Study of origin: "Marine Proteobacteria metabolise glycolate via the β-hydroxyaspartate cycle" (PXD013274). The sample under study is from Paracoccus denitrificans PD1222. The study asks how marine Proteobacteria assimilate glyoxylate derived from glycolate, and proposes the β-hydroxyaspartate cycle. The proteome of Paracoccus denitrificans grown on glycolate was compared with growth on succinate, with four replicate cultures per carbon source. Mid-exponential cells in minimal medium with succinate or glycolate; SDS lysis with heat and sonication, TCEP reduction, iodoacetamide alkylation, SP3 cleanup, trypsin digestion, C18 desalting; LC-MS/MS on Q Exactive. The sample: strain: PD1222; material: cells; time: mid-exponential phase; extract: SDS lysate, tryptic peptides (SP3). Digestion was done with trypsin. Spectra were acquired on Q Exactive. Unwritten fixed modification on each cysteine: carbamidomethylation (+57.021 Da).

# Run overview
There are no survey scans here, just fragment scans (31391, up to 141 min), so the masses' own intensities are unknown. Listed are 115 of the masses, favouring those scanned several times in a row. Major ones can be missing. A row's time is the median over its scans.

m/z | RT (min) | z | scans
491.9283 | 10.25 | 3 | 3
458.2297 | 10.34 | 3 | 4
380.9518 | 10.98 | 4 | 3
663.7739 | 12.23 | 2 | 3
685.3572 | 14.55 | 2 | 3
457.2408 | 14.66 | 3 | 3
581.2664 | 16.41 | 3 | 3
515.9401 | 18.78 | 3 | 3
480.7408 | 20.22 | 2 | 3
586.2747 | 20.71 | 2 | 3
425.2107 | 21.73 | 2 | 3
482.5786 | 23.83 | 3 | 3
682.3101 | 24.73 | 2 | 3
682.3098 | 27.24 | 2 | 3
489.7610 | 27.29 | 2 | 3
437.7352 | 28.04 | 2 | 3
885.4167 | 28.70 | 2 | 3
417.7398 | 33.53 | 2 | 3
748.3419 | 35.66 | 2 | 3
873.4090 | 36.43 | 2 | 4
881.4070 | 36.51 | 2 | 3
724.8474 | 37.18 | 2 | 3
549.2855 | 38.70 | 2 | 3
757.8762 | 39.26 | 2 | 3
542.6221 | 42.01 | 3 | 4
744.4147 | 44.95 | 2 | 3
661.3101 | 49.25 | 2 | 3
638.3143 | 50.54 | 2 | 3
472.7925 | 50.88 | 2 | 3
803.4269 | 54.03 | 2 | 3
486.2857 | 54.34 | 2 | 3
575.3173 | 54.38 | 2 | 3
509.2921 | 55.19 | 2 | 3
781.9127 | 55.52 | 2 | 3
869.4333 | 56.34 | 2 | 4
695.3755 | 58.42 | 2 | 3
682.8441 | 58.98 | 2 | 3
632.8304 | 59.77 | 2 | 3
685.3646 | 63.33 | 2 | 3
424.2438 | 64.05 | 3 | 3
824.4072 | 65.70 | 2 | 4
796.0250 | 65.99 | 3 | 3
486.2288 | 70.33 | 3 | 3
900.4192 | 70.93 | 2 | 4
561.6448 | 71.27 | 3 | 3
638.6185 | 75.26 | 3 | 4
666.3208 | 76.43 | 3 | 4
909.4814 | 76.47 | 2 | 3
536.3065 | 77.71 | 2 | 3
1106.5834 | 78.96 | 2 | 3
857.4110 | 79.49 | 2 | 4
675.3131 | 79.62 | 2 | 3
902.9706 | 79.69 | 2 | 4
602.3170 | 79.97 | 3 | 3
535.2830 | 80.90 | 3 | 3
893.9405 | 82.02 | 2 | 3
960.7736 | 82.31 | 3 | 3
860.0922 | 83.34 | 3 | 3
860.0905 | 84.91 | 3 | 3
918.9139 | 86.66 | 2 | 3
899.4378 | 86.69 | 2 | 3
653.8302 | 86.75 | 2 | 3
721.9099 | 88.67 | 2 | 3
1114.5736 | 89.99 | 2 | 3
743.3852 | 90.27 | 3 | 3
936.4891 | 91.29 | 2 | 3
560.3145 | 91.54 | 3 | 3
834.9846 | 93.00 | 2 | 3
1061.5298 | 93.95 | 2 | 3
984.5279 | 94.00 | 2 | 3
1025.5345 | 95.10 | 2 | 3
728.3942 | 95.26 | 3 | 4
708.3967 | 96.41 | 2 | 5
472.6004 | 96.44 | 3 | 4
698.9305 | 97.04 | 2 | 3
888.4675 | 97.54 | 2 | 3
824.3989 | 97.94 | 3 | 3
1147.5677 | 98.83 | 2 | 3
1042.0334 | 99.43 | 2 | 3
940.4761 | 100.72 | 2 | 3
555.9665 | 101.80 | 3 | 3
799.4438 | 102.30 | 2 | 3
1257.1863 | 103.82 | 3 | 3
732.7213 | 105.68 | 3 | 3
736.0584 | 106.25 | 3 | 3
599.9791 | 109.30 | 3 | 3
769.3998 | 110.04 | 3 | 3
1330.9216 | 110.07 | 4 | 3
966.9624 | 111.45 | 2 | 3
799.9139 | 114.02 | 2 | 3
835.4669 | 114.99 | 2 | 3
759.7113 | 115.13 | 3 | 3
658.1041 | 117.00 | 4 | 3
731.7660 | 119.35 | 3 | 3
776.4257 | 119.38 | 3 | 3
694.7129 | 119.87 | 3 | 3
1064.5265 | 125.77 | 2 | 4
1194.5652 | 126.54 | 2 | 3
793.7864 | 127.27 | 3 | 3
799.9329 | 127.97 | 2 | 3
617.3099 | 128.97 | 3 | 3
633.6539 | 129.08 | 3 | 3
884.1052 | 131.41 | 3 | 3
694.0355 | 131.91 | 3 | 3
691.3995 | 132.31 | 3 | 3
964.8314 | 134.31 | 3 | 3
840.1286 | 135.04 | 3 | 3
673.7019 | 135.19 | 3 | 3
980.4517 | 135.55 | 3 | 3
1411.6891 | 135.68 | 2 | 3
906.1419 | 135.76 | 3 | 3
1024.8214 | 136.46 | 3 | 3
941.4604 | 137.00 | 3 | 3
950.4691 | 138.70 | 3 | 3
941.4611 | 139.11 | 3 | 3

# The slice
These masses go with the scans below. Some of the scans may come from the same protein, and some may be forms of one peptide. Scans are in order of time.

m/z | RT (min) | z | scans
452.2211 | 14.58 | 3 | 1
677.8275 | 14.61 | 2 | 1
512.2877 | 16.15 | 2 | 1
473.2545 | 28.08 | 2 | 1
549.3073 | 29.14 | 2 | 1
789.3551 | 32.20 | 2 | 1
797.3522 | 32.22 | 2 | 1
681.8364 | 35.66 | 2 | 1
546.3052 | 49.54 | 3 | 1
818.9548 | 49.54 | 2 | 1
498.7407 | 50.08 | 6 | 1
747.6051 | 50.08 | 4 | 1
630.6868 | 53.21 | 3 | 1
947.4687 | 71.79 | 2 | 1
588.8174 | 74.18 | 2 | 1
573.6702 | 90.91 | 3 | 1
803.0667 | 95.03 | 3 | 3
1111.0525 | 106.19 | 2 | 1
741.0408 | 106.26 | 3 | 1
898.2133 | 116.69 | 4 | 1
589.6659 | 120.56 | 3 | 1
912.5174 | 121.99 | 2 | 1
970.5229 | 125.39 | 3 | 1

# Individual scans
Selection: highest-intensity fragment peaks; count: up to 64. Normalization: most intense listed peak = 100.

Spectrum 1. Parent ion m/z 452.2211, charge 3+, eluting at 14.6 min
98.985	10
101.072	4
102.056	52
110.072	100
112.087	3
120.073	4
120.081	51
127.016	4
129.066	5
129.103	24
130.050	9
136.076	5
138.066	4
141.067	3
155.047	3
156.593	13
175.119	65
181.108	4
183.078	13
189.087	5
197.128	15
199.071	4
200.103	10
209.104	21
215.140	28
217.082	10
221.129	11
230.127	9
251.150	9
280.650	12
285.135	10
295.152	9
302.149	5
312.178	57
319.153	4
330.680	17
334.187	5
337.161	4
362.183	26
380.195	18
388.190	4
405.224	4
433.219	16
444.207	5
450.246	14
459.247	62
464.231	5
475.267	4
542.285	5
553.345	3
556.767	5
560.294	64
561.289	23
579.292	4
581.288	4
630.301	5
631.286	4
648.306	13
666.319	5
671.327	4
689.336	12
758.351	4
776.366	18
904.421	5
Suggested sequence: ELHAQSETFHR
Posterior probability: 0.99
Interpreted peaks: [(110.072, "H immonium"), (175.119, "y1"), (560.294, "y4"), (459.247, "y3"), (312.178, "y2"), (102.056, "a1"), (120.081, "F immonium"), (215.140, "a2"), (362.183, "b3-H2O"), (209.104, "internal HA"), (776.366, "y6"), (380.195, "b3"), (433.219, "b4-H2O"), (450.246, "internal LHAQ"), (156.593, "y2++"), (648.306, "b6-H2O"), (280.650, "y4++"), (689.336, "y5"), (217.082, "internal SE"), (200.103, "internal AQ"), (285.135, "internal FH"), (251.150, "internal LH"), (230.127, "y3++"), (295.152, "y2-NH3"), (666.319, "b6"), (556.767, "y9++"), (444.207, "y7-NH3++"), (542.285, "y4-H2O"), (904.421, "y7"), (189.087, "internal SE-CO"), (758.351, "y6-H2O"), (579.292, "b5"), (101.072, "Q immonium"), (671.327, "y5-H2O"), (199.071, "internal SE-H2O"), (337.161, "internal HAQ"), (181.108, "internal HA-CO"), (112.087, "R-NH3 immonium")]

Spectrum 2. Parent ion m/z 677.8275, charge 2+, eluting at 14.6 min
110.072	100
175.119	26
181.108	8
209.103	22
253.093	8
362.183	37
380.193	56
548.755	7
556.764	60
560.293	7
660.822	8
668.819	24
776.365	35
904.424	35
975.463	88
The same neutral mass as scan 1, in a different charge state and at about the same time. The peaks in common include scan 1's b3, y1, y4, y6, y7 and y9++.
Suggested sequence: ELHAQSETFHR
Posterior probability: 0.99
Interpreted peaks: [(110.072, "H immonium"), (975.463, "y8"), (556.764, "y9++"), (380.193, "b3"), (362.183, "b3-H2O"), (776.365, "y6"), (904.424, "y7"), (175.119, "y1"), (668.819, "p-H2O++"), (209.103, "internal HA"), (181.108, "internal HA-CO"), (560.293, "y4")]

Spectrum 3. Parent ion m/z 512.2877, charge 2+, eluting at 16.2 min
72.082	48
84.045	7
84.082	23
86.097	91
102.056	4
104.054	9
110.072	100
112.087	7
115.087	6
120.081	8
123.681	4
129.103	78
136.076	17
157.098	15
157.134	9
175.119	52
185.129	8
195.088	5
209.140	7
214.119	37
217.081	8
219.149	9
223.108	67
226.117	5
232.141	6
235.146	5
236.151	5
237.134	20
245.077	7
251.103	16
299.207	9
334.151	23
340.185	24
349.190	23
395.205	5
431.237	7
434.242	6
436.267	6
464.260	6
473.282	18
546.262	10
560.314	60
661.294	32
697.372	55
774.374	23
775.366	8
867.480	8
Suggested sequence: GVGLHSGAAVR
Posterior probability: 0.99
Interpreted peaks: [(110.072, "H immonium"), (86.097, "L/I immonium"), (129.103, "a2"), (560.314, "y6"), (697.372, "y7"), (175.119, "y1"), (72.082, "V immonium"), (214.119, "b3"), (349.190, "y7++"), (473.282, "y5"), (157.098, "b2"), (867.480, "y9"), (112.087, "R-NH3 immonium"), (436.267, "a5"), (434.242, "y9++"), (464.260, "b5"), (395.205, "internal GLHS")]
Another precursor seems to contribute: SYIDDQQR (2+, m/z 512.74): b2 251.103, y3 431.237, y4 546.262, y5 661.294, y6 774.374

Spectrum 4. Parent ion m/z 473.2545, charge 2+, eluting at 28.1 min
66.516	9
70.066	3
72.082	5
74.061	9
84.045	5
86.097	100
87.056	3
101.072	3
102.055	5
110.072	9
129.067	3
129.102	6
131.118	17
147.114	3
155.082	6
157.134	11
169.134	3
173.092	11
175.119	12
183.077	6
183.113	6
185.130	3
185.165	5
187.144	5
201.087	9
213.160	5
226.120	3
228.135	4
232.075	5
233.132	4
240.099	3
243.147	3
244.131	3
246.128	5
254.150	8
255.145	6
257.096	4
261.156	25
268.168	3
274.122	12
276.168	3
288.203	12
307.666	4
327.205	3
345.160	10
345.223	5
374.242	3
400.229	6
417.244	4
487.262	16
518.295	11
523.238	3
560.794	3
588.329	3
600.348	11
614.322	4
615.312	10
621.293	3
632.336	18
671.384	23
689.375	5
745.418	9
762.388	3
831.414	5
Suggested sequence: EALNTELR
Posterior probability: 0.99
Interpreted peaks: [(86.097, "L/I immonium"), (632.336, "y5"), (288.203, "y2"), (175.119, "y1"), (518.295, "y4"), (157.134, "internal AL-CO"), (173.092, "a2"), (615.312, "y5-NH3"), (201.087, "b2"), (74.061, "T immonium"), (745.418, "y6"), (183.077, "b2-H2O"), (84.045, "E-H2O immonium"), (102.055, "a1"), (417.244, "y3"), (614.322, "y5-H2O"), (307.666, "y5-H2O++"), (228.135, "internal LN"), (185.130, "internal AL"), (87.056, "N immonium")]

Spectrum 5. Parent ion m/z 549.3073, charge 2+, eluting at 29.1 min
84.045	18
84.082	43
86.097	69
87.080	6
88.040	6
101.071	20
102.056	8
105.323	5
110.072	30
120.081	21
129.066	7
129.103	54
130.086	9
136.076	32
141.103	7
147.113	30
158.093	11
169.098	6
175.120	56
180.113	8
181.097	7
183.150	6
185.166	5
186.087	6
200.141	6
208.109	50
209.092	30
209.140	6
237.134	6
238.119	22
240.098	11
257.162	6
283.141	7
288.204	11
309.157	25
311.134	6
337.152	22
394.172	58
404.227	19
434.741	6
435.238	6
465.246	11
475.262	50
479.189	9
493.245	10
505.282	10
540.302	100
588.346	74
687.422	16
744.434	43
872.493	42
Suggested sequence: QPGAGVIASAAR
Posterior probability: 0.99
Interpreted peaks: [(540.302, "p-H2O++"), (588.346, "y6"), (86.097, "L/I immonium"), (394.172, "b5-NH3"), (175.120, "y1"), (475.262, "y5"), (208.109, "b2-H2O"), (744.434, "y8"), (872.493, "y10"), (209.092, "b2-NH3"), (337.152, "b4-NH3"), (101.071, "a1"), (404.227, "y4"), (84.045, "Q-NH3 immonium"), (687.422, "y7"), (158.093, "y1-NH3"), (493.245, "b6-NH3"), (283.141, "b3"), (129.066, "internal GA"), (186.087, "internal GAG")]

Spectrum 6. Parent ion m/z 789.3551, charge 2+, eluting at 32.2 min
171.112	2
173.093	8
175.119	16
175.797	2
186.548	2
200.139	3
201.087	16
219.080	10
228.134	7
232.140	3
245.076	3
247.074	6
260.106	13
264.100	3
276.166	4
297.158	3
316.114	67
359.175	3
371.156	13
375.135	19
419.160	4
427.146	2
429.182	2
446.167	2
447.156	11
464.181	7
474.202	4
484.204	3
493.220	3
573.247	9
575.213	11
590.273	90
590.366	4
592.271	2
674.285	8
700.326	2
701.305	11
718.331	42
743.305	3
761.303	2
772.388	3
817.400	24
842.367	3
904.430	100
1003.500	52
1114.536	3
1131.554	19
Suggested sequence: AEDMQVSVQPGCTR
Posterior probability: 0.99
Interpreted peaks: [(904.430, "y8"), (590.273, "y5"), (316.114, "b3"), (1003.500, "y9"), (718.331, "y6"), (817.400, "y7"), (375.135, "internal DMQ"), (1131.554, "y10"), (175.119, "y1"), (201.087, "b2"), (260.106, "internal MQ"), (575.213, "b5"), (447.156, "b4"), (701.305, "y6-NH3"), (219.080, "internal DM-CO"), (573.247, "y5-NH3"), (674.285, "b6"), (173.093, "a2"), (228.134, "internal QV"), (247.074, "internal DM"), (276.166, "y2"), (419.160, "a4"), (474.202, "internal DMQV"), (743.305, "b7-H2O"), (1114.536, "y10-NH3"), (493.220, "y4"), (245.076, "internal ED"), (842.367, "b8-H2O"), (359.175, "internal MQV"), (200.139, "internal QV-CO"), (700.326, "y6-H2O")]

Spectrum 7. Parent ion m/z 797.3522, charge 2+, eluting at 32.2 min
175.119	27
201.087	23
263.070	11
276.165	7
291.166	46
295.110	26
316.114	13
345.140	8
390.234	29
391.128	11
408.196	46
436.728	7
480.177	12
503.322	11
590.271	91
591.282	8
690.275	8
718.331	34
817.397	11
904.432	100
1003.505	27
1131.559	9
Compared with scan 6, this peptide measures about 15.99 Da heavier. Recurring here: that scan's y1, y2, y5, y6, y7, y8, y9 and y10. Shifted by that mass: that scan's b6 to 690.275.
Suggested sequence: AEDM(ox)QVSVQPGCTR
Posterior probability: 0.99
Interpreted peaks: [(904.432, "y8"), (590.271, "y5"), (718.331, "y6"), (1003.505, "y9"), (175.119, "y1"), (201.087, "b2"), (316.114, "b3"), (391.128, "internal DM(ox)Q"), (817.397, "y7"), (263.070, "internal DM(ox)"), (1131.559, "y10"), (690.275, "b6"), (276.165, "y2")]

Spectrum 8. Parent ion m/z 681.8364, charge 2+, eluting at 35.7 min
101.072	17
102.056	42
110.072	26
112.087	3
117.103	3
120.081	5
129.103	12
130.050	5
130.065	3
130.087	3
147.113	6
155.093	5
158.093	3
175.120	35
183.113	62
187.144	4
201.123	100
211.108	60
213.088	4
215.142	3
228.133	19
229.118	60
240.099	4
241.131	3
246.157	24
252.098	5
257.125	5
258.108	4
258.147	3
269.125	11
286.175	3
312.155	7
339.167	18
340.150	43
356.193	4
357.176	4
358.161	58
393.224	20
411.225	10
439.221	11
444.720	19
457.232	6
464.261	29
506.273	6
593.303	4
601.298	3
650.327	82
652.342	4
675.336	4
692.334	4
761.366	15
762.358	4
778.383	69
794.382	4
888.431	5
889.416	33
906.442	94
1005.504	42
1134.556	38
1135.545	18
Suggested sequence: EVEVQQGEAFAR
Posterior probability: 0.99
Interpreted peaks: [(201.123, "a2"), (906.442, "y8"), (650.327, "y6"), (778.383, "y7"), (229.118, "b2"), (211.108, "b2-H2O"), (358.161, "b3"), (340.150, "b3-H2O"), (102.056, "a1"), (1005.504, "y9"), (1134.556, "y10"), (175.120, "y1"), (889.416, "y8-NH3"), (464.261, "y4"), (246.157, "y2"), (393.224, "y3"), (444.720, "y8-H2O++"), (228.133, "internal VQ"), (339.167, "internal EVQ-H2O"), (101.072, "Q immonium"), (761.366, "y7-NH3"), (439.221, "b4-H2O"), (457.232, "b4"), (888.431, "y8-H2O"), (257.125, "internal QQ"), (120.081, "F immonium"), (240.099, "internal GEA-H2O"), (593.303, "y5"), (356.193, "internal VQQ"), (357.176, "internal EVQ"), (258.108, "internal GEA"), (158.093, "y1-NH3"), (112.087, "R-NH3 immonium")]

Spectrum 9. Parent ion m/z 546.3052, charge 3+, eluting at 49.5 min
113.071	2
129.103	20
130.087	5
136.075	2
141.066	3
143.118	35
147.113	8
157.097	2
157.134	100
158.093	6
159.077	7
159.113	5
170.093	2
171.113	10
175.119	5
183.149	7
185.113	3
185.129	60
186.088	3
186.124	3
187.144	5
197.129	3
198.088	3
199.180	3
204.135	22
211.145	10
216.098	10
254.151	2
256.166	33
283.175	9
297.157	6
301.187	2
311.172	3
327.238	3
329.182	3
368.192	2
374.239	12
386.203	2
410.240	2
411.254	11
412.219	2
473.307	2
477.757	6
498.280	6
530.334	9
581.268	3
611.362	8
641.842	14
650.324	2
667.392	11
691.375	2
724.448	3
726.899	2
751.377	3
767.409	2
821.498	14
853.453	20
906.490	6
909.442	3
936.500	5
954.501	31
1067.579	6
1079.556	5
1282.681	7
Suggested sequence: AIAVGGTITGEHGVGIGK
Posterior probability: 0.99
Interpreted peaks: [(157.134, "a2"), (185.129, "b2"), (143.118, "internal AV-CO"), (256.166, "b3"), (954.501, "y10"), (204.135, "y2"), (853.453, "y9"), (129.103, "y1-H2O"), (641.842, "y14++"), (374.239, "y4"), (667.392, "y7"), (171.113, "internal AV"), (216.098, "internal GGT"), (530.334, "y6"), (147.113, "y1"), (1282.681, "y14"), (159.077, "internal GT"), (1067.579, "y11"), (477.757, "y10++"), (130.087, "y1-NH3"), (159.113, "y3++"), (936.500, "y10-H2O"), (329.182, "internal GGTI"), (141.066, "internal GT-H2O"), (198.088, "internal GGT-H2O"), (186.124, "y2-H2O"), (157.097, "internal VG"), (691.375, "y15++"), (473.307, "y5"), (726.899, "y16++")]

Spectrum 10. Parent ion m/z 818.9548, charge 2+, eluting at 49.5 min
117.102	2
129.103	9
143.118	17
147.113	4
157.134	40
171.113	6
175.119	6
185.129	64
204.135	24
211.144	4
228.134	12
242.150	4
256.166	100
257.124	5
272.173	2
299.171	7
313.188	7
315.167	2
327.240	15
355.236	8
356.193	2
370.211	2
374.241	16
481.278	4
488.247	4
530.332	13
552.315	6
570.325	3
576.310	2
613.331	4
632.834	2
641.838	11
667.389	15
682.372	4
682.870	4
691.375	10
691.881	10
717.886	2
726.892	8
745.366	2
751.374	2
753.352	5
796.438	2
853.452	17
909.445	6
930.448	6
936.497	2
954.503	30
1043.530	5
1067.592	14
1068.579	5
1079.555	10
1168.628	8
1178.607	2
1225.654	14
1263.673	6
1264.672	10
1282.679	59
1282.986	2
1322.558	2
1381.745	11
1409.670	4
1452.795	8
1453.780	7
The same neutral mass as scan 9, at another charge and at about the same time. The peaks in common include that scan's y7, y9, y10, y11, y14, y14++, y15++ and y16++.
Suggested sequence: AIAVGGTITGEHGVGIGK
Posterior probability: 0.99
Interpreted peaks: [(256.166, "b3"), (185.129, "b2"), (1282.679, "y14"), (157.134, "a2"), (954.503, "y10"), (204.135, "y2"), (143.118, "internal AV-CO"), (853.452, "y9"), (374.241, "y4"), (667.389, "y7"), (327.240, "a4"), (1225.654, "y13"), (1067.592, "y11"), (530.332, "y6"), (228.134, "internal AVG"), (1381.745, "y15"), (641.838, "y14++"), (1264.672, "y14-H2O"), (691.881, "y15++ isotope"), (691.375, "y15++"), (129.103, "y1-H2O"), (1168.628, "y12"), (1452.795, "y16"), (355.236, "b4"), (726.892, "y16++"), (552.315, "b7-H2O"), (171.113, "internal AV"), (1263.673, "b14"), (613.331, "y13++"), (147.113, "y1"), (682.870, "y15-NH3++"), (682.372, "y15-H2O++"), (570.325, "b7"), (576.310, "y12-NH3++"), (315.167, "internal VGGT"), (936.497, "y10-H2O"), (632.834, "y14-H2O++"), (717.886, "y16-H2O++"), (796.438, "y8")]

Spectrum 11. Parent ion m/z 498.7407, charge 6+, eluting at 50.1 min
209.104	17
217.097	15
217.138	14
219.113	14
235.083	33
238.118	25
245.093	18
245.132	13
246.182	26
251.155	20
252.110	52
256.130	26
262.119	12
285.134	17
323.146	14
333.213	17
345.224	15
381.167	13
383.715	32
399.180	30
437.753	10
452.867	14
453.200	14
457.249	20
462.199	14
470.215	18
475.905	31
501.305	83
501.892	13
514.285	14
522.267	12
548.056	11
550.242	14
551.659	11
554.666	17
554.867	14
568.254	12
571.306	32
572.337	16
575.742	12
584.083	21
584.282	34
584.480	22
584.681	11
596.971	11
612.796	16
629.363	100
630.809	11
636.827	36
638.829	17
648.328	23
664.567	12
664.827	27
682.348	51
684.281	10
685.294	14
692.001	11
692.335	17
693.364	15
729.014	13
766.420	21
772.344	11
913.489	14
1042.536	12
Suggested sequence: AFNHASGTQMHEGPHLMVEFHGAPASVK
Posterior probability: 0.99
Interpreted peaks: [(629.363, "y7"), (501.305, "y5"), (252.110, "internal NH"), (636.827, "y12++"), (571.306, "y11++"), (383.715, "y8++"), (399.180, "internal FNH"), (246.182, "y2"), (256.130, "internal PAS"), (238.118, "internal PAS-H2O"), (648.328, "y18+++"), (766.420, "y8"), (251.155, "y5++"), (457.249, "y9++"), (470.215, "b4"), (333.213, "y3"), (285.134, "internal FH"), (209.104, "internal HA"), (692.335, "y19+++ isotope"), (572.337, "y6"), (693.364, "y13++"), (219.113, "b2"), (217.138, "internal LM-CO"), (913.489, "y9"), (323.146, "internal NHA"), (685.294, "b7"), (245.132, "internal LM"), (1042.536, "y10"), (262.119, "b5-H2O++"), (692.001, "y19+++")]

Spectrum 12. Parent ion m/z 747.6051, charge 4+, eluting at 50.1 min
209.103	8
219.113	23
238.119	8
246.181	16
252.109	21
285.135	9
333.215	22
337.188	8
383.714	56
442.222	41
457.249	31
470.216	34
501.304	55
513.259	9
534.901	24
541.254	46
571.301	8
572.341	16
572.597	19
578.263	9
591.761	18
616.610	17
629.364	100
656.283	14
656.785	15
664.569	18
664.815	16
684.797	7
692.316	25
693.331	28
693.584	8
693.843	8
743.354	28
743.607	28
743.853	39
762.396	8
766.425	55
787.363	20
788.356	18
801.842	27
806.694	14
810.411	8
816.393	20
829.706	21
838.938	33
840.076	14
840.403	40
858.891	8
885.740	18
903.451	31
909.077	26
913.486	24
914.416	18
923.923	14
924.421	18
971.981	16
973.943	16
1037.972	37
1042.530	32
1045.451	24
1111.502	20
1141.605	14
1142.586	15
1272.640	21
The same neutral mass as scan 11, in a different charge state and at about the same time. Recurring here: scan 11's y6, y7, y8, y8++, y9, y9++, y10 and y11++.
Suggested sequence: AFNHASGTQMHEGPHLMVEFHGAPASVK
Posterior probability: 0.99
Interpreted peaks: [(629.364, "y7"), (383.714, "y8++"), (501.304, "y5"), (766.425, "y8"), (541.254, "b5"), (442.222, "a4"), (840.403, "y24+++ isotope"), (743.853, "p-NH3++++ 2nd isotope"), (1037.972, "b19++"), (470.216, "b4"), (838.938, "y16++"), (1042.530, "y10"), (903.451, "y17++"), (457.249, "y9++"), (743.607, "p-NH3++++ isotope"), (743.354, "p-NH3++++"), (801.842, "b15++"), (692.316, "b19+++"), (1045.451, "b10"), (913.486, "y9"), (534.901, "b15+++"), (219.113, "b2"), (333.215, "y3"), (829.706, "b23+++"), (252.109, "internal NH"), (1272.640, "y12"), (1111.502, "b20++"), (816.393, "y23+++"), (572.597, "b16+++"), (591.761, "b11++"), (664.569, "y25++++"), (885.740, "b25+++"), (924.421, "b17++ isotope"), (914.416, "b9"), (572.341, "y6"), (664.815, "y25++++ isotope"), (971.981, "y18++"), (246.181, "y2"), (656.785, "b12++ isotope"), (840.076, "y24+++"), (923.923, "b17++"), (1141.605, "y11"), (656.283, "b12++"), (513.259, "y10-NH3++"), (285.135, "internal FH"), (571.301, "y11++"), (209.103, "internal HA"), (810.411, "y15++"), (684.797, "b13++")]

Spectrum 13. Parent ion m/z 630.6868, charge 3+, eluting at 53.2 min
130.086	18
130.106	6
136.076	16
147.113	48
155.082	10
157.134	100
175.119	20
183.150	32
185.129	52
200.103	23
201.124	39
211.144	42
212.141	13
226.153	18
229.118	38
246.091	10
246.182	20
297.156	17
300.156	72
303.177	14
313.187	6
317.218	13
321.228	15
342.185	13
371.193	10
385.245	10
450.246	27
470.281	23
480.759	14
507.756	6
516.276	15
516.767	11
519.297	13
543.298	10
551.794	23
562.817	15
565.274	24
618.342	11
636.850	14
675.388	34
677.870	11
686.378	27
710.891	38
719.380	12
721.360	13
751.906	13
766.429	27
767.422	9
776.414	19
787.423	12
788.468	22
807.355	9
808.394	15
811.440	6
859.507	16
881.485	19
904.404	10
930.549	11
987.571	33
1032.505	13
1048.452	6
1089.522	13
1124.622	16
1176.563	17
Suggested sequence: KPLMPAQHGAAIGVMAAVK
Posterior probability: 0.99
Interpreted peaks: [(157.134, "internal AI-CO"), (185.129, "internal AI"), (147.113, "y1"), (211.144, "internal PL"), (710.891, "y15++"), (675.388, "y7"), (987.571, "y11"), (183.150, "internal PL-CO"), (766.429, "b7"), (686.378, "b14++"), (470.281, "b4"), (200.103, "internal AQ"), (551.794, "b11++"), (788.468, "y8"), (246.182, "y2"), (881.485, "y18++"), (776.414, "y16++"), (130.086, "y1-NH3"), (226.153, "b2"), (297.156, "internal PAQ"), (859.507, "y9"), (1124.622, "y12"), (562.817, "y12++"), (321.228, "b3-H2O"), (516.276, "b10++"), (480.759, "b9++"), (636.850, "b13++"), (519.297, "y5"), (342.185, "internal PLM"), (751.906, "b15++"), (317.218, "y3"), (787.423, "b16++"), (677.870, "b14-NH3++"), (618.342, "y13-NH3++"), (930.549, "y10"), (507.756, "b10-NH3++"), (313.187, "internal GAAI")]

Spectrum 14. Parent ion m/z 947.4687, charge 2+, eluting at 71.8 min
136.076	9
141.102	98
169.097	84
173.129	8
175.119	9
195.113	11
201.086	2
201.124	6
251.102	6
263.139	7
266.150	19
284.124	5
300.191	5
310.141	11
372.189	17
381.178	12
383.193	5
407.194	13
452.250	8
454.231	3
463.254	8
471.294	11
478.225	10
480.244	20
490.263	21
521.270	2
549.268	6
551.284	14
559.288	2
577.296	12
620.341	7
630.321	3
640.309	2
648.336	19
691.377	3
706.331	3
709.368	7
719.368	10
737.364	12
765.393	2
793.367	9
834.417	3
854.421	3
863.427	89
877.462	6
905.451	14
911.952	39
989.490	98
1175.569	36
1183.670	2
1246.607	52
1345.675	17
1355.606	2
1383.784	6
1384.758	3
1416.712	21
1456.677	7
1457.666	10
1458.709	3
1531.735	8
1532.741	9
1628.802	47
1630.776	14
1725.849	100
Suggested sequence: APPPDAVAWPVSTDEVSR
Posterior probability: 0.99
Interpreted peaks: [(1725.849, "y16"), (141.102, "a2"), (989.490, "y9"), (863.427, "y16++"), (169.097, "b2"), (1246.607, "y11"), (1628.802, "y15"), (911.952, "y17++"), (1175.569, "y10"), (490.263, "y4"), (1416.712, "y13"), (480.244, "internal PPDAV"), (266.150, "b3"), (648.336, "b7"), (1345.675, "y12"), (551.284, "internal PPDAVA"), (905.451, "b9"), (407.194, "internal PPPD"), (381.178, "internal PPDA"), (577.296, "internal PPPDAV"), (195.113, "internal PP"), (310.141, "internal PPD"), (719.368, "b8"), (478.225, "b5"), (175.119, "y1"), (793.367, "y7"), (1532.741, "y14 isotope"), (1531.735, "y14"), (620.341, "a7"), (877.462, "a9"), (549.268, "b6"), (284.124, "internal PDA"), (383.193, "internal PDAV"), (706.331, "y6"), (854.421, "y16-H2O++"), (630.321, "b7-H2O"), (691.377, "a8"), (454.231, "internal PDAVA"), (640.309, "internal PDAVAW"), (521.270, "a6")]

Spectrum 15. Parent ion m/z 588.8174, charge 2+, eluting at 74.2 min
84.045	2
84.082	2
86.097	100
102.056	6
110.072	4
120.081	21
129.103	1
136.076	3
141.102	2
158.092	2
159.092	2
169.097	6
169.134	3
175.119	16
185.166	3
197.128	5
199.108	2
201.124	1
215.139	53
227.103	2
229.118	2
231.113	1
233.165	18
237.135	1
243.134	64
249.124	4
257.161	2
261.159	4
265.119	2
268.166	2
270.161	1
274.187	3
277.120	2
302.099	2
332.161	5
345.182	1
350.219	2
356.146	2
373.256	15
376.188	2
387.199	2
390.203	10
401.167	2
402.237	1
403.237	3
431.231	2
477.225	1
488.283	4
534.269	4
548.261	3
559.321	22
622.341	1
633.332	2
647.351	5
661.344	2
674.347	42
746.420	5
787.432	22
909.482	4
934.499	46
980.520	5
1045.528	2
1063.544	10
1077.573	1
Suggested sequence: IEFIDADVVR
Posterior probability: 0.99
Interpreted peaks: [(86.097, "L/I immonium"), (243.134, "b2"), (215.139, "a2"), (934.499, "y8"), (674.347, "y6"), (787.432, "y7"), (559.321, "y5"), (120.081, "F immonium"), (233.165, "internal FI-CO"), (175.119, "y1"), (373.256, "y3"), (1063.544, "y9"), (390.203, "b3"), (102.056, "E immonium"), (488.283, "y4"), (249.124, "internal EF-CO"), (261.159, "internal FI"), (274.187, "y2"), (229.118, "internal ID"), (277.120, "internal EF"), (401.167, "internal DADV"), (302.099, "internal DAD"), (376.188, "internal FID"), (1045.528, "y9-H2O"), (84.045, "E-H2O immonium"), (257.161, "y2-NH3"), (158.092, "y1-NH3"), (201.124, "internal ID-CO")]

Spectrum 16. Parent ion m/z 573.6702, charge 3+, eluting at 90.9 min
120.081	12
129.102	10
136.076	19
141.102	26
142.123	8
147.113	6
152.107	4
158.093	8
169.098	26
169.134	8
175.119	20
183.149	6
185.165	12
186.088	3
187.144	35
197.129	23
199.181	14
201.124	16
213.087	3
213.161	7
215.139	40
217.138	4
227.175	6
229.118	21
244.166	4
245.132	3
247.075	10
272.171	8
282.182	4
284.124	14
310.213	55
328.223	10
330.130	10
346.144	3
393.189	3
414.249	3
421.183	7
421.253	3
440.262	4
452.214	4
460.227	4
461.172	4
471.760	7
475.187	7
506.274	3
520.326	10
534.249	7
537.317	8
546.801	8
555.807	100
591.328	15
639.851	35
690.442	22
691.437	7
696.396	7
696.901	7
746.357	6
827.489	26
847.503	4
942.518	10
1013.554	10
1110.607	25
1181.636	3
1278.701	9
Suggested sequence: LTILPAPADHGIVFVR
Posterior probability: 0.99
Interpreted peaks: [(555.807, "y10++"), (310.213, "b3-H2O"), (215.139, "b2"), (639.851, "y12++"), (187.144, "a2"), (827.489, "y7"), (141.102, "internal PA-CO"), (169.098, "internal PA"), (1110.607, "y10"), (197.129, "b2-H2O"), (175.119, "y1"), (591.328, "y11++"), (284.124, "internal PAD"), (199.181, "internal IL-CO"), (120.081, "F immonium"), (185.165, "internal IV-CO"), (520.326, "y4"), (942.518, "y8"), (328.223, "b3"), (1013.554, "y9"), (1278.701, "y12"), (546.801, "y10-H2O++"), (158.093, "y1-NH3"), (421.183, "internal PADH"), (213.161, "internal IV"), (471.760, "y8++"), (696.901, "y13++ isotope"), (696.396, "y13++"), (227.175, "internal IL"), (452.214, "internal PAPAD"), (282.182, "internal LPA"), (414.249, "y7++"), (1181.636, "y11"), (421.253, "y3")]

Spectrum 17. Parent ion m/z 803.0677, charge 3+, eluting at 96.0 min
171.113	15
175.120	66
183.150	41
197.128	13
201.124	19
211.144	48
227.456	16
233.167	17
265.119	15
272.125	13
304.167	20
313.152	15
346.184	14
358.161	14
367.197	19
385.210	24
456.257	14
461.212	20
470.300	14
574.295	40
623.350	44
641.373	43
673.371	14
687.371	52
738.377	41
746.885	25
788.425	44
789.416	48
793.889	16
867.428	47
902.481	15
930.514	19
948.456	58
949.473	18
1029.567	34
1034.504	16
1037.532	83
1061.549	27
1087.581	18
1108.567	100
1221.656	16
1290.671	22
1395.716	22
Suggested sequence: IPANWDHVTPSQLCTLLDNGR
Posterior probability: 0.99
Interpreted peaks: [(175.120, "y1"), (948.456, "y8"), (687.371, "y6"), (211.144, "b2"), (788.425, "y7"), (183.150, "a2"), (574.295, "y5"), (1061.549, "y9"), (385.210, "internal VTPS"), (461.212, "y4"), (1034.504, "b9"), (313.152, "internal PSQ"), (346.184, "y3")]

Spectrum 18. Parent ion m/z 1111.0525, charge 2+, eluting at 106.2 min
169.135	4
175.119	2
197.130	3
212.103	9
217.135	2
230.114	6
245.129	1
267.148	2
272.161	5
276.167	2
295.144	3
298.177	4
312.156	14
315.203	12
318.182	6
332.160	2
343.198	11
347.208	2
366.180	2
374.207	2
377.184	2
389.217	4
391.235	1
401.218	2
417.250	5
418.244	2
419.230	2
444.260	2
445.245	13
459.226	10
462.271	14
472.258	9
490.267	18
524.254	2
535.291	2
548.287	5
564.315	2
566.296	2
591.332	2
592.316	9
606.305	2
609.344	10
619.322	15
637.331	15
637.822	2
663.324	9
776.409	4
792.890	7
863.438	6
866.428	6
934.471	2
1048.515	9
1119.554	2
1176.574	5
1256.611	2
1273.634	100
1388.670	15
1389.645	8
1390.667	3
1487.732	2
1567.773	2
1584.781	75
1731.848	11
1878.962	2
Suggested sequence: ATGLFFPVDPGANASLGGMAATR
Posterior probability: 0.99
Interpreted peaks: [(1273.634, "y14"), (1584.781, "y17"), (490.267, "b5"), (619.322, "b6-H2O"), (1388.670, "y15"), (637.331, "b6"), (462.271, "a5"), (312.156, "internal PVD"), (315.203, "a4"), (343.198, "b4"), (1731.848, "y18"), (459.226, "internal FPVD"), (609.344, "a6"), (1048.515, "y11"), (472.258, "b5-H2O"), (212.103, "b3-H2O"), (663.324, "y7"), (792.890, "y17++"), (318.182, "internal GLF"), (863.438, "y9"), (230.114, "b3"), (866.428, "y18++"), (272.161, "internal TGL"), (1176.574, "y13"), (776.409, "y8"), (169.135, "internal PV-CO"), (197.130, "internal PV"), (295.144, "internal FF"), (418.244, "y4"), (276.167, "y2"), (1487.732, "y16"), (175.119, "y1"), (347.208, "y3"), (267.148, "internal FF-CO"), (401.218, "y4-NH3"), (934.471, "y10"), (606.305, "y6"), (419.230, "internal TGLF"), (1119.554, "y12"), (217.135, "internal FP-CO"), (1567.773, "y17-NH3"), (1256.611, "y14-NH3"), (245.129, "internal FP")]

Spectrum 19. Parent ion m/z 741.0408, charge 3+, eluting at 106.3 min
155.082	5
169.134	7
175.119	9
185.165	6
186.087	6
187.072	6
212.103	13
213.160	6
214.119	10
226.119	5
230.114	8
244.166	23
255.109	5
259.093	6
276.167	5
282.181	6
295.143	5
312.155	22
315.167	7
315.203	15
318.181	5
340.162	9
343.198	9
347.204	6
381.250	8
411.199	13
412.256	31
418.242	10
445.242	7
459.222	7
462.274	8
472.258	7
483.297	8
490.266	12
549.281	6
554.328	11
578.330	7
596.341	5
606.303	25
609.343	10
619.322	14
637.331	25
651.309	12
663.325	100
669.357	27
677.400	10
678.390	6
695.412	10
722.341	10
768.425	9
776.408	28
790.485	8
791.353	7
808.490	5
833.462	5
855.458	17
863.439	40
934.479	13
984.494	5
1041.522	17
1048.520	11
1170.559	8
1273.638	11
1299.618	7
Same neutral mass as scan 18, in a different charge state and at about the same time. Recurring here: scan 18's y4, y6, y7, y8, y9, y10, y11 and y14.
Suggested sequence: ATGLFFPVDPGANASLGGMAATR
Posterior probability: 0.99
Interpreted peaks: [(663.325, "y7"), (863.439, "y9"), (776.408, "y8"), (606.303, "y6"), (637.331, "b6"), (312.155, "internal PVD"), (315.203, "a4"), (619.322, "b6-H2O"), (934.479, "y10"), (212.103, "b3-H2O"), (411.199, "internal PGANA"), (490.266, "b5"), (1048.520, "y11"), (1273.638, "y14"), (418.242, "y4"), (609.343, "a6"), (340.162, "internal PGAN"), (175.119, "y1"), (343.198, "b4"), (462.274, "a5"), (230.114, "b3"), (315.167, "internal SLGG"), (472.258, "b5-H2O"), (459.222, "internal FPVD"), (186.087, "internal AN"), (549.281, "y5"), (347.204, "y3"), (833.462, "b8"), (226.119, "internal PGA"), (276.167, "y2"), (295.143, "y6-NH3++"), (318.181, "internal GLF"), (155.082, "b2-H2O")]

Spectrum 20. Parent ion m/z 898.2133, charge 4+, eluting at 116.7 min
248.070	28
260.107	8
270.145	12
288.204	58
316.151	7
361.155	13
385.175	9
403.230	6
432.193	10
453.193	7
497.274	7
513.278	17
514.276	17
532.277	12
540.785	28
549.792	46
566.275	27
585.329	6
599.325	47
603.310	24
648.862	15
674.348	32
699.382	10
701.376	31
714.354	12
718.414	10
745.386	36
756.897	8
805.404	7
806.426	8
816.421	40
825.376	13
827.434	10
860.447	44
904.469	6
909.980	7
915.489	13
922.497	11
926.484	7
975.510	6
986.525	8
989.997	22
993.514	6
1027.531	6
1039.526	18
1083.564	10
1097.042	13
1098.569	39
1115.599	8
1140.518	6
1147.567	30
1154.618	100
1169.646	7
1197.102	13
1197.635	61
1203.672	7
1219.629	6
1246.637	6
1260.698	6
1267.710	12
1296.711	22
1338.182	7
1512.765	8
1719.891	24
Suggested sequence: SCLALRPGATAVVTDVCVPMSHLPAAVAAAAEDIR
Posterior probability: 0.99
Interpreted peaks: [(1154.618, "y12"), (1197.635, "b12"), (288.204, "y2"), (599.325, "b12++"), (549.792, "b11++"), (860.447, "y17++"), (816.421, "y8"), (1098.569, "b11"), (745.386, "y7"), (674.348, "y6"), (701.376, "b6"), (1147.567, "y22++"), (248.070, "b2"), (540.785, "b11-H2O++"), (566.275, "internal PMSHL"), (603.310, "y5"), (1719.891, "y17"), (1296.711, "b13"), (989.997, "y19++"), (1039.526, "y20++"), (514.276, "b10++"), (648.862, "b13++"), (1097.042, "y21++"), (1197.102, "y23++"), (915.489, "y9"), (361.155, "b3"), (1267.710, "y13"), (532.277, "y4"), (699.382, "b14++"), (432.193, "b4"), (260.107, "internal VC"), (986.525, "y10"), (756.897, "b15++"), (806.426, "b16++"), (926.484, "b9"), (453.193, "internal PMSH"), (909.980, "y18++"), (497.274, "internal PGATAV"), (1169.646, "a12"), (1338.182, "b26++"), (316.151, "internal VTD"), (403.230, "y3"), (975.510, "b19-H2O++"), (1246.637, "y24++"), (1027.531, "b10")]

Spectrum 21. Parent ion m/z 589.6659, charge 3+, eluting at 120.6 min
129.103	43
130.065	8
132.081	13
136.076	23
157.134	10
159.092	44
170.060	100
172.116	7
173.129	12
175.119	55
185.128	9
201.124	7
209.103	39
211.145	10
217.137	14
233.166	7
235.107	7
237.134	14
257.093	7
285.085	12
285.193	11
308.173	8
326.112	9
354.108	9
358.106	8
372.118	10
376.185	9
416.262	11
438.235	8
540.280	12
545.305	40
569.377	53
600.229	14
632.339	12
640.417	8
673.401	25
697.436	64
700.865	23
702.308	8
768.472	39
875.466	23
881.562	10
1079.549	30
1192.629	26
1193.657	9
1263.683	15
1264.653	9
Suggested sequence: MLDAVGDLALAGAPLLAR
Posterior probability: 0.90
Interpreted peaks: [(697.436, "y7"), (175.119, "y1"), (569.377, "y5"), (768.472, "y8"), (217.137, "a2"), (285.193, "y5++"), (881.562, "y9"), (640.417, "y6"), (702.308, "b7")]

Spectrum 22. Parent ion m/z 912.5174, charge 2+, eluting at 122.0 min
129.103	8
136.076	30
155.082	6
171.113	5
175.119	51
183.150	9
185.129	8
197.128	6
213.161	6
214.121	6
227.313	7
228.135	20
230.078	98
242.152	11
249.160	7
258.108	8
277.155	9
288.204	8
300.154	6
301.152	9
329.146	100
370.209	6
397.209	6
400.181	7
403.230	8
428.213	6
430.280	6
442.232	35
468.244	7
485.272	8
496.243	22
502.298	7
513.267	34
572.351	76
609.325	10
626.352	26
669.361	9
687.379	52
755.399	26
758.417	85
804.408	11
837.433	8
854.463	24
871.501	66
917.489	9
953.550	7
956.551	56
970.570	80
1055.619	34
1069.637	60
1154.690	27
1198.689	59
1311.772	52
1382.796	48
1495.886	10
Suggested sequence: DNVLALEVVLADGQVIR
Posterior probability: 0.99
Interpreted peaks: [(329.146, "b3"), (230.078, "b2"), (758.417, "y7"), (970.570, "y9"), (572.351, "y5"), (871.501, "y8"), (1069.637, "y10"), (1198.689, "y11"), (1311.772, "y12"), (687.379, "y6"), (175.119, "y1"), (1382.796, "y13"), (442.232, "b4"), (513.267, "b5"), (755.399, "b7"), (626.352, "b6"), (854.463, "b8"), (496.243, "b5-NH3"), (228.135, "internal QV"), (1495.886, "y14"), (609.325, "b6-NH3"), (301.152, "a3"), (485.272, "a5"), (288.204, "y2"), (185.129, "internal LA"), (837.433, "b8-NH3"), (400.181, "internal DGQV"), (953.550, "y9-NH3"), (213.161, "internal VL"), (300.154, "internal LAD"), (214.121, "internal NV")]

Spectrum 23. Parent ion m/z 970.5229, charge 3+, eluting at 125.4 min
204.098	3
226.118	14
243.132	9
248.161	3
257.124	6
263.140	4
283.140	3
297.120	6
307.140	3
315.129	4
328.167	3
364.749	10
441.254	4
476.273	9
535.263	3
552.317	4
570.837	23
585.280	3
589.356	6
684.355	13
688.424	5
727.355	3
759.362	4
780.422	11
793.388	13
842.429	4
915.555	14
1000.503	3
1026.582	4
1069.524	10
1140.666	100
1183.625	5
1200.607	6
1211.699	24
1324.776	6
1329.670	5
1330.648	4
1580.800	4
Suggested sequence: VPMIGWGTGTSLEGQALAPQGGLVIDLTK
Posterior probability: 0.99
Interpreted peaks: [(1140.666, "y11"), (1211.699, "y12"), (570.837, "y11++"), (226.118, "internal PQ"), (915.555, "y9"), (684.355, "b6"), (1069.524, "b11-H2O"), (476.273, "y4"), (243.132, "internal LE"), (297.120, "internal EGQ-H2O"), (257.124, "internal GQA"), (589.356, "y5"), (1200.607, "b12"), (1324.776, "y13"), (688.424, "y6"), (1329.670, "b13"), (441.254, "b4"), (552.317, "internal PQGGLV"), (842.429, "b8"), (315.129, "internal EGQ"), (1026.582, "y10-NH3"), (1000.503, "b10"), (283.140, "internal PQG"), (328.167, "b3"), (248.161, "y2")]

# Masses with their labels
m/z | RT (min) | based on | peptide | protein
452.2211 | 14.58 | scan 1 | ELHAQSETFHR | D-lactate dehydrogenase (cytochrome) (A1B435)
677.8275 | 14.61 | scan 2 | ELHAQSETFHR | D-lactate dehydrogenase (cytochrome) (A1B435)
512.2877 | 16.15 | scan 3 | GVGLHSGAAVR | lpxC
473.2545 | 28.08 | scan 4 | EALNTELR | D-lactate dehydrogenase (cytochrome) (A1B435)
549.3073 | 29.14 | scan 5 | QPGAGVIASAAR | lpxC
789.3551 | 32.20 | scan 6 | AEDMQVSVQPGCTR | D-lactate dehydrogenase (cytochrome) (A1B435)
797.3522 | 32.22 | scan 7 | AEDM(ox)QVSVQPGCTR | D-lactate dehydrogenase (cytochrome) (A1B435)
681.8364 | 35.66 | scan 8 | EVEVQQGEAFAR | lpxC
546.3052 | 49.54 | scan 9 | AIAVGGTITGEHGVGIGK | D-lactate dehydrogenase (cytochrome) (A1B435)
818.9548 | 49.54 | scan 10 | AIAVGGTITGEHGVGIGK | D-lactate dehydrogenase (cytochrome) (A1B435)
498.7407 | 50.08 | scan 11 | AFNHASGTQMHEGPHLMVEFHGAPASVK | D-lactate dehydrogenase (cytochrome) (A1B435)
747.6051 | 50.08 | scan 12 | AFNHASGTQMHEGPHLMVEFHGAPASVK | D-lactate dehydrogenase (cytochrome) (A1B435)
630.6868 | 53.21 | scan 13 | KPLMPAQHGAAIGVMAAVK | D-lactate dehydrogenase (cytochrome) (A1B435)
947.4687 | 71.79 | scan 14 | APPPDAVAWPVSTDEVSR | D-lactate dehydrogenase (cytochrome) (A1B435)
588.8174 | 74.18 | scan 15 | IEFIDADVVR | D-lactate dehydrogenase (cytochrome) (A1B435)
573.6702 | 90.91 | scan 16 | LTILPAPADHGIVFVR | lpxC
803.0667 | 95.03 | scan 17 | IPANWDHVTPSQLCTLLDNGR | lpxC
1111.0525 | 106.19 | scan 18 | ATGLFFPVDPGANASLGGMAATR | D-lactate dehydrogenase (cytochrome) (A1B435)
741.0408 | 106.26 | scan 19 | ATGLFFPVDPGANASLGGMAATR | D-lactate dehydrogenase (cytochrome) (A1B435)
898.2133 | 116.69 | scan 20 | SCLALRPGATAVVTDVCVPMSHLPAAVAAAAEDIR | D-lactate dehydrogenase (cytochrome) (A1B435)
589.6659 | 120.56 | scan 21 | MLDAVGDLALAGAPLLAR | lpxC
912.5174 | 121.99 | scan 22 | DNVLALEVVLADGQVIR | D-lactate dehydrogenase (cytochrome) (A1B435)
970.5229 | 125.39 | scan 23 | VPMIGWGTGTSLEGQALAPQGGLVIDLTK | D-lactate dehydrogenase (cytochrome) (A1B435)

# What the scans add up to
- Scans 1, 2, 4, 6, 7, 9, 10, 11, 12, 13, 14, 15, 18, 19, 20, 22 and 23: 12 peptides of D-lactate dehydrogenase (cytochrome) (Pden_2187, A1B435). These scans cover residues 27-55, 65-93, 102-146, 160-176, 248-285, 325-359 and 404-440 of its 459 residues.
- Scans 3, 5, 8, 16, 17 and 21: 6 peptides of UDP-3-O-acyl-N-acetylglucosamine deacetylase (lpxC, A1BAK6). These scans cover residues 13-39, 47-67, 132-143, 235-252 and 290-301 of its 312 residues.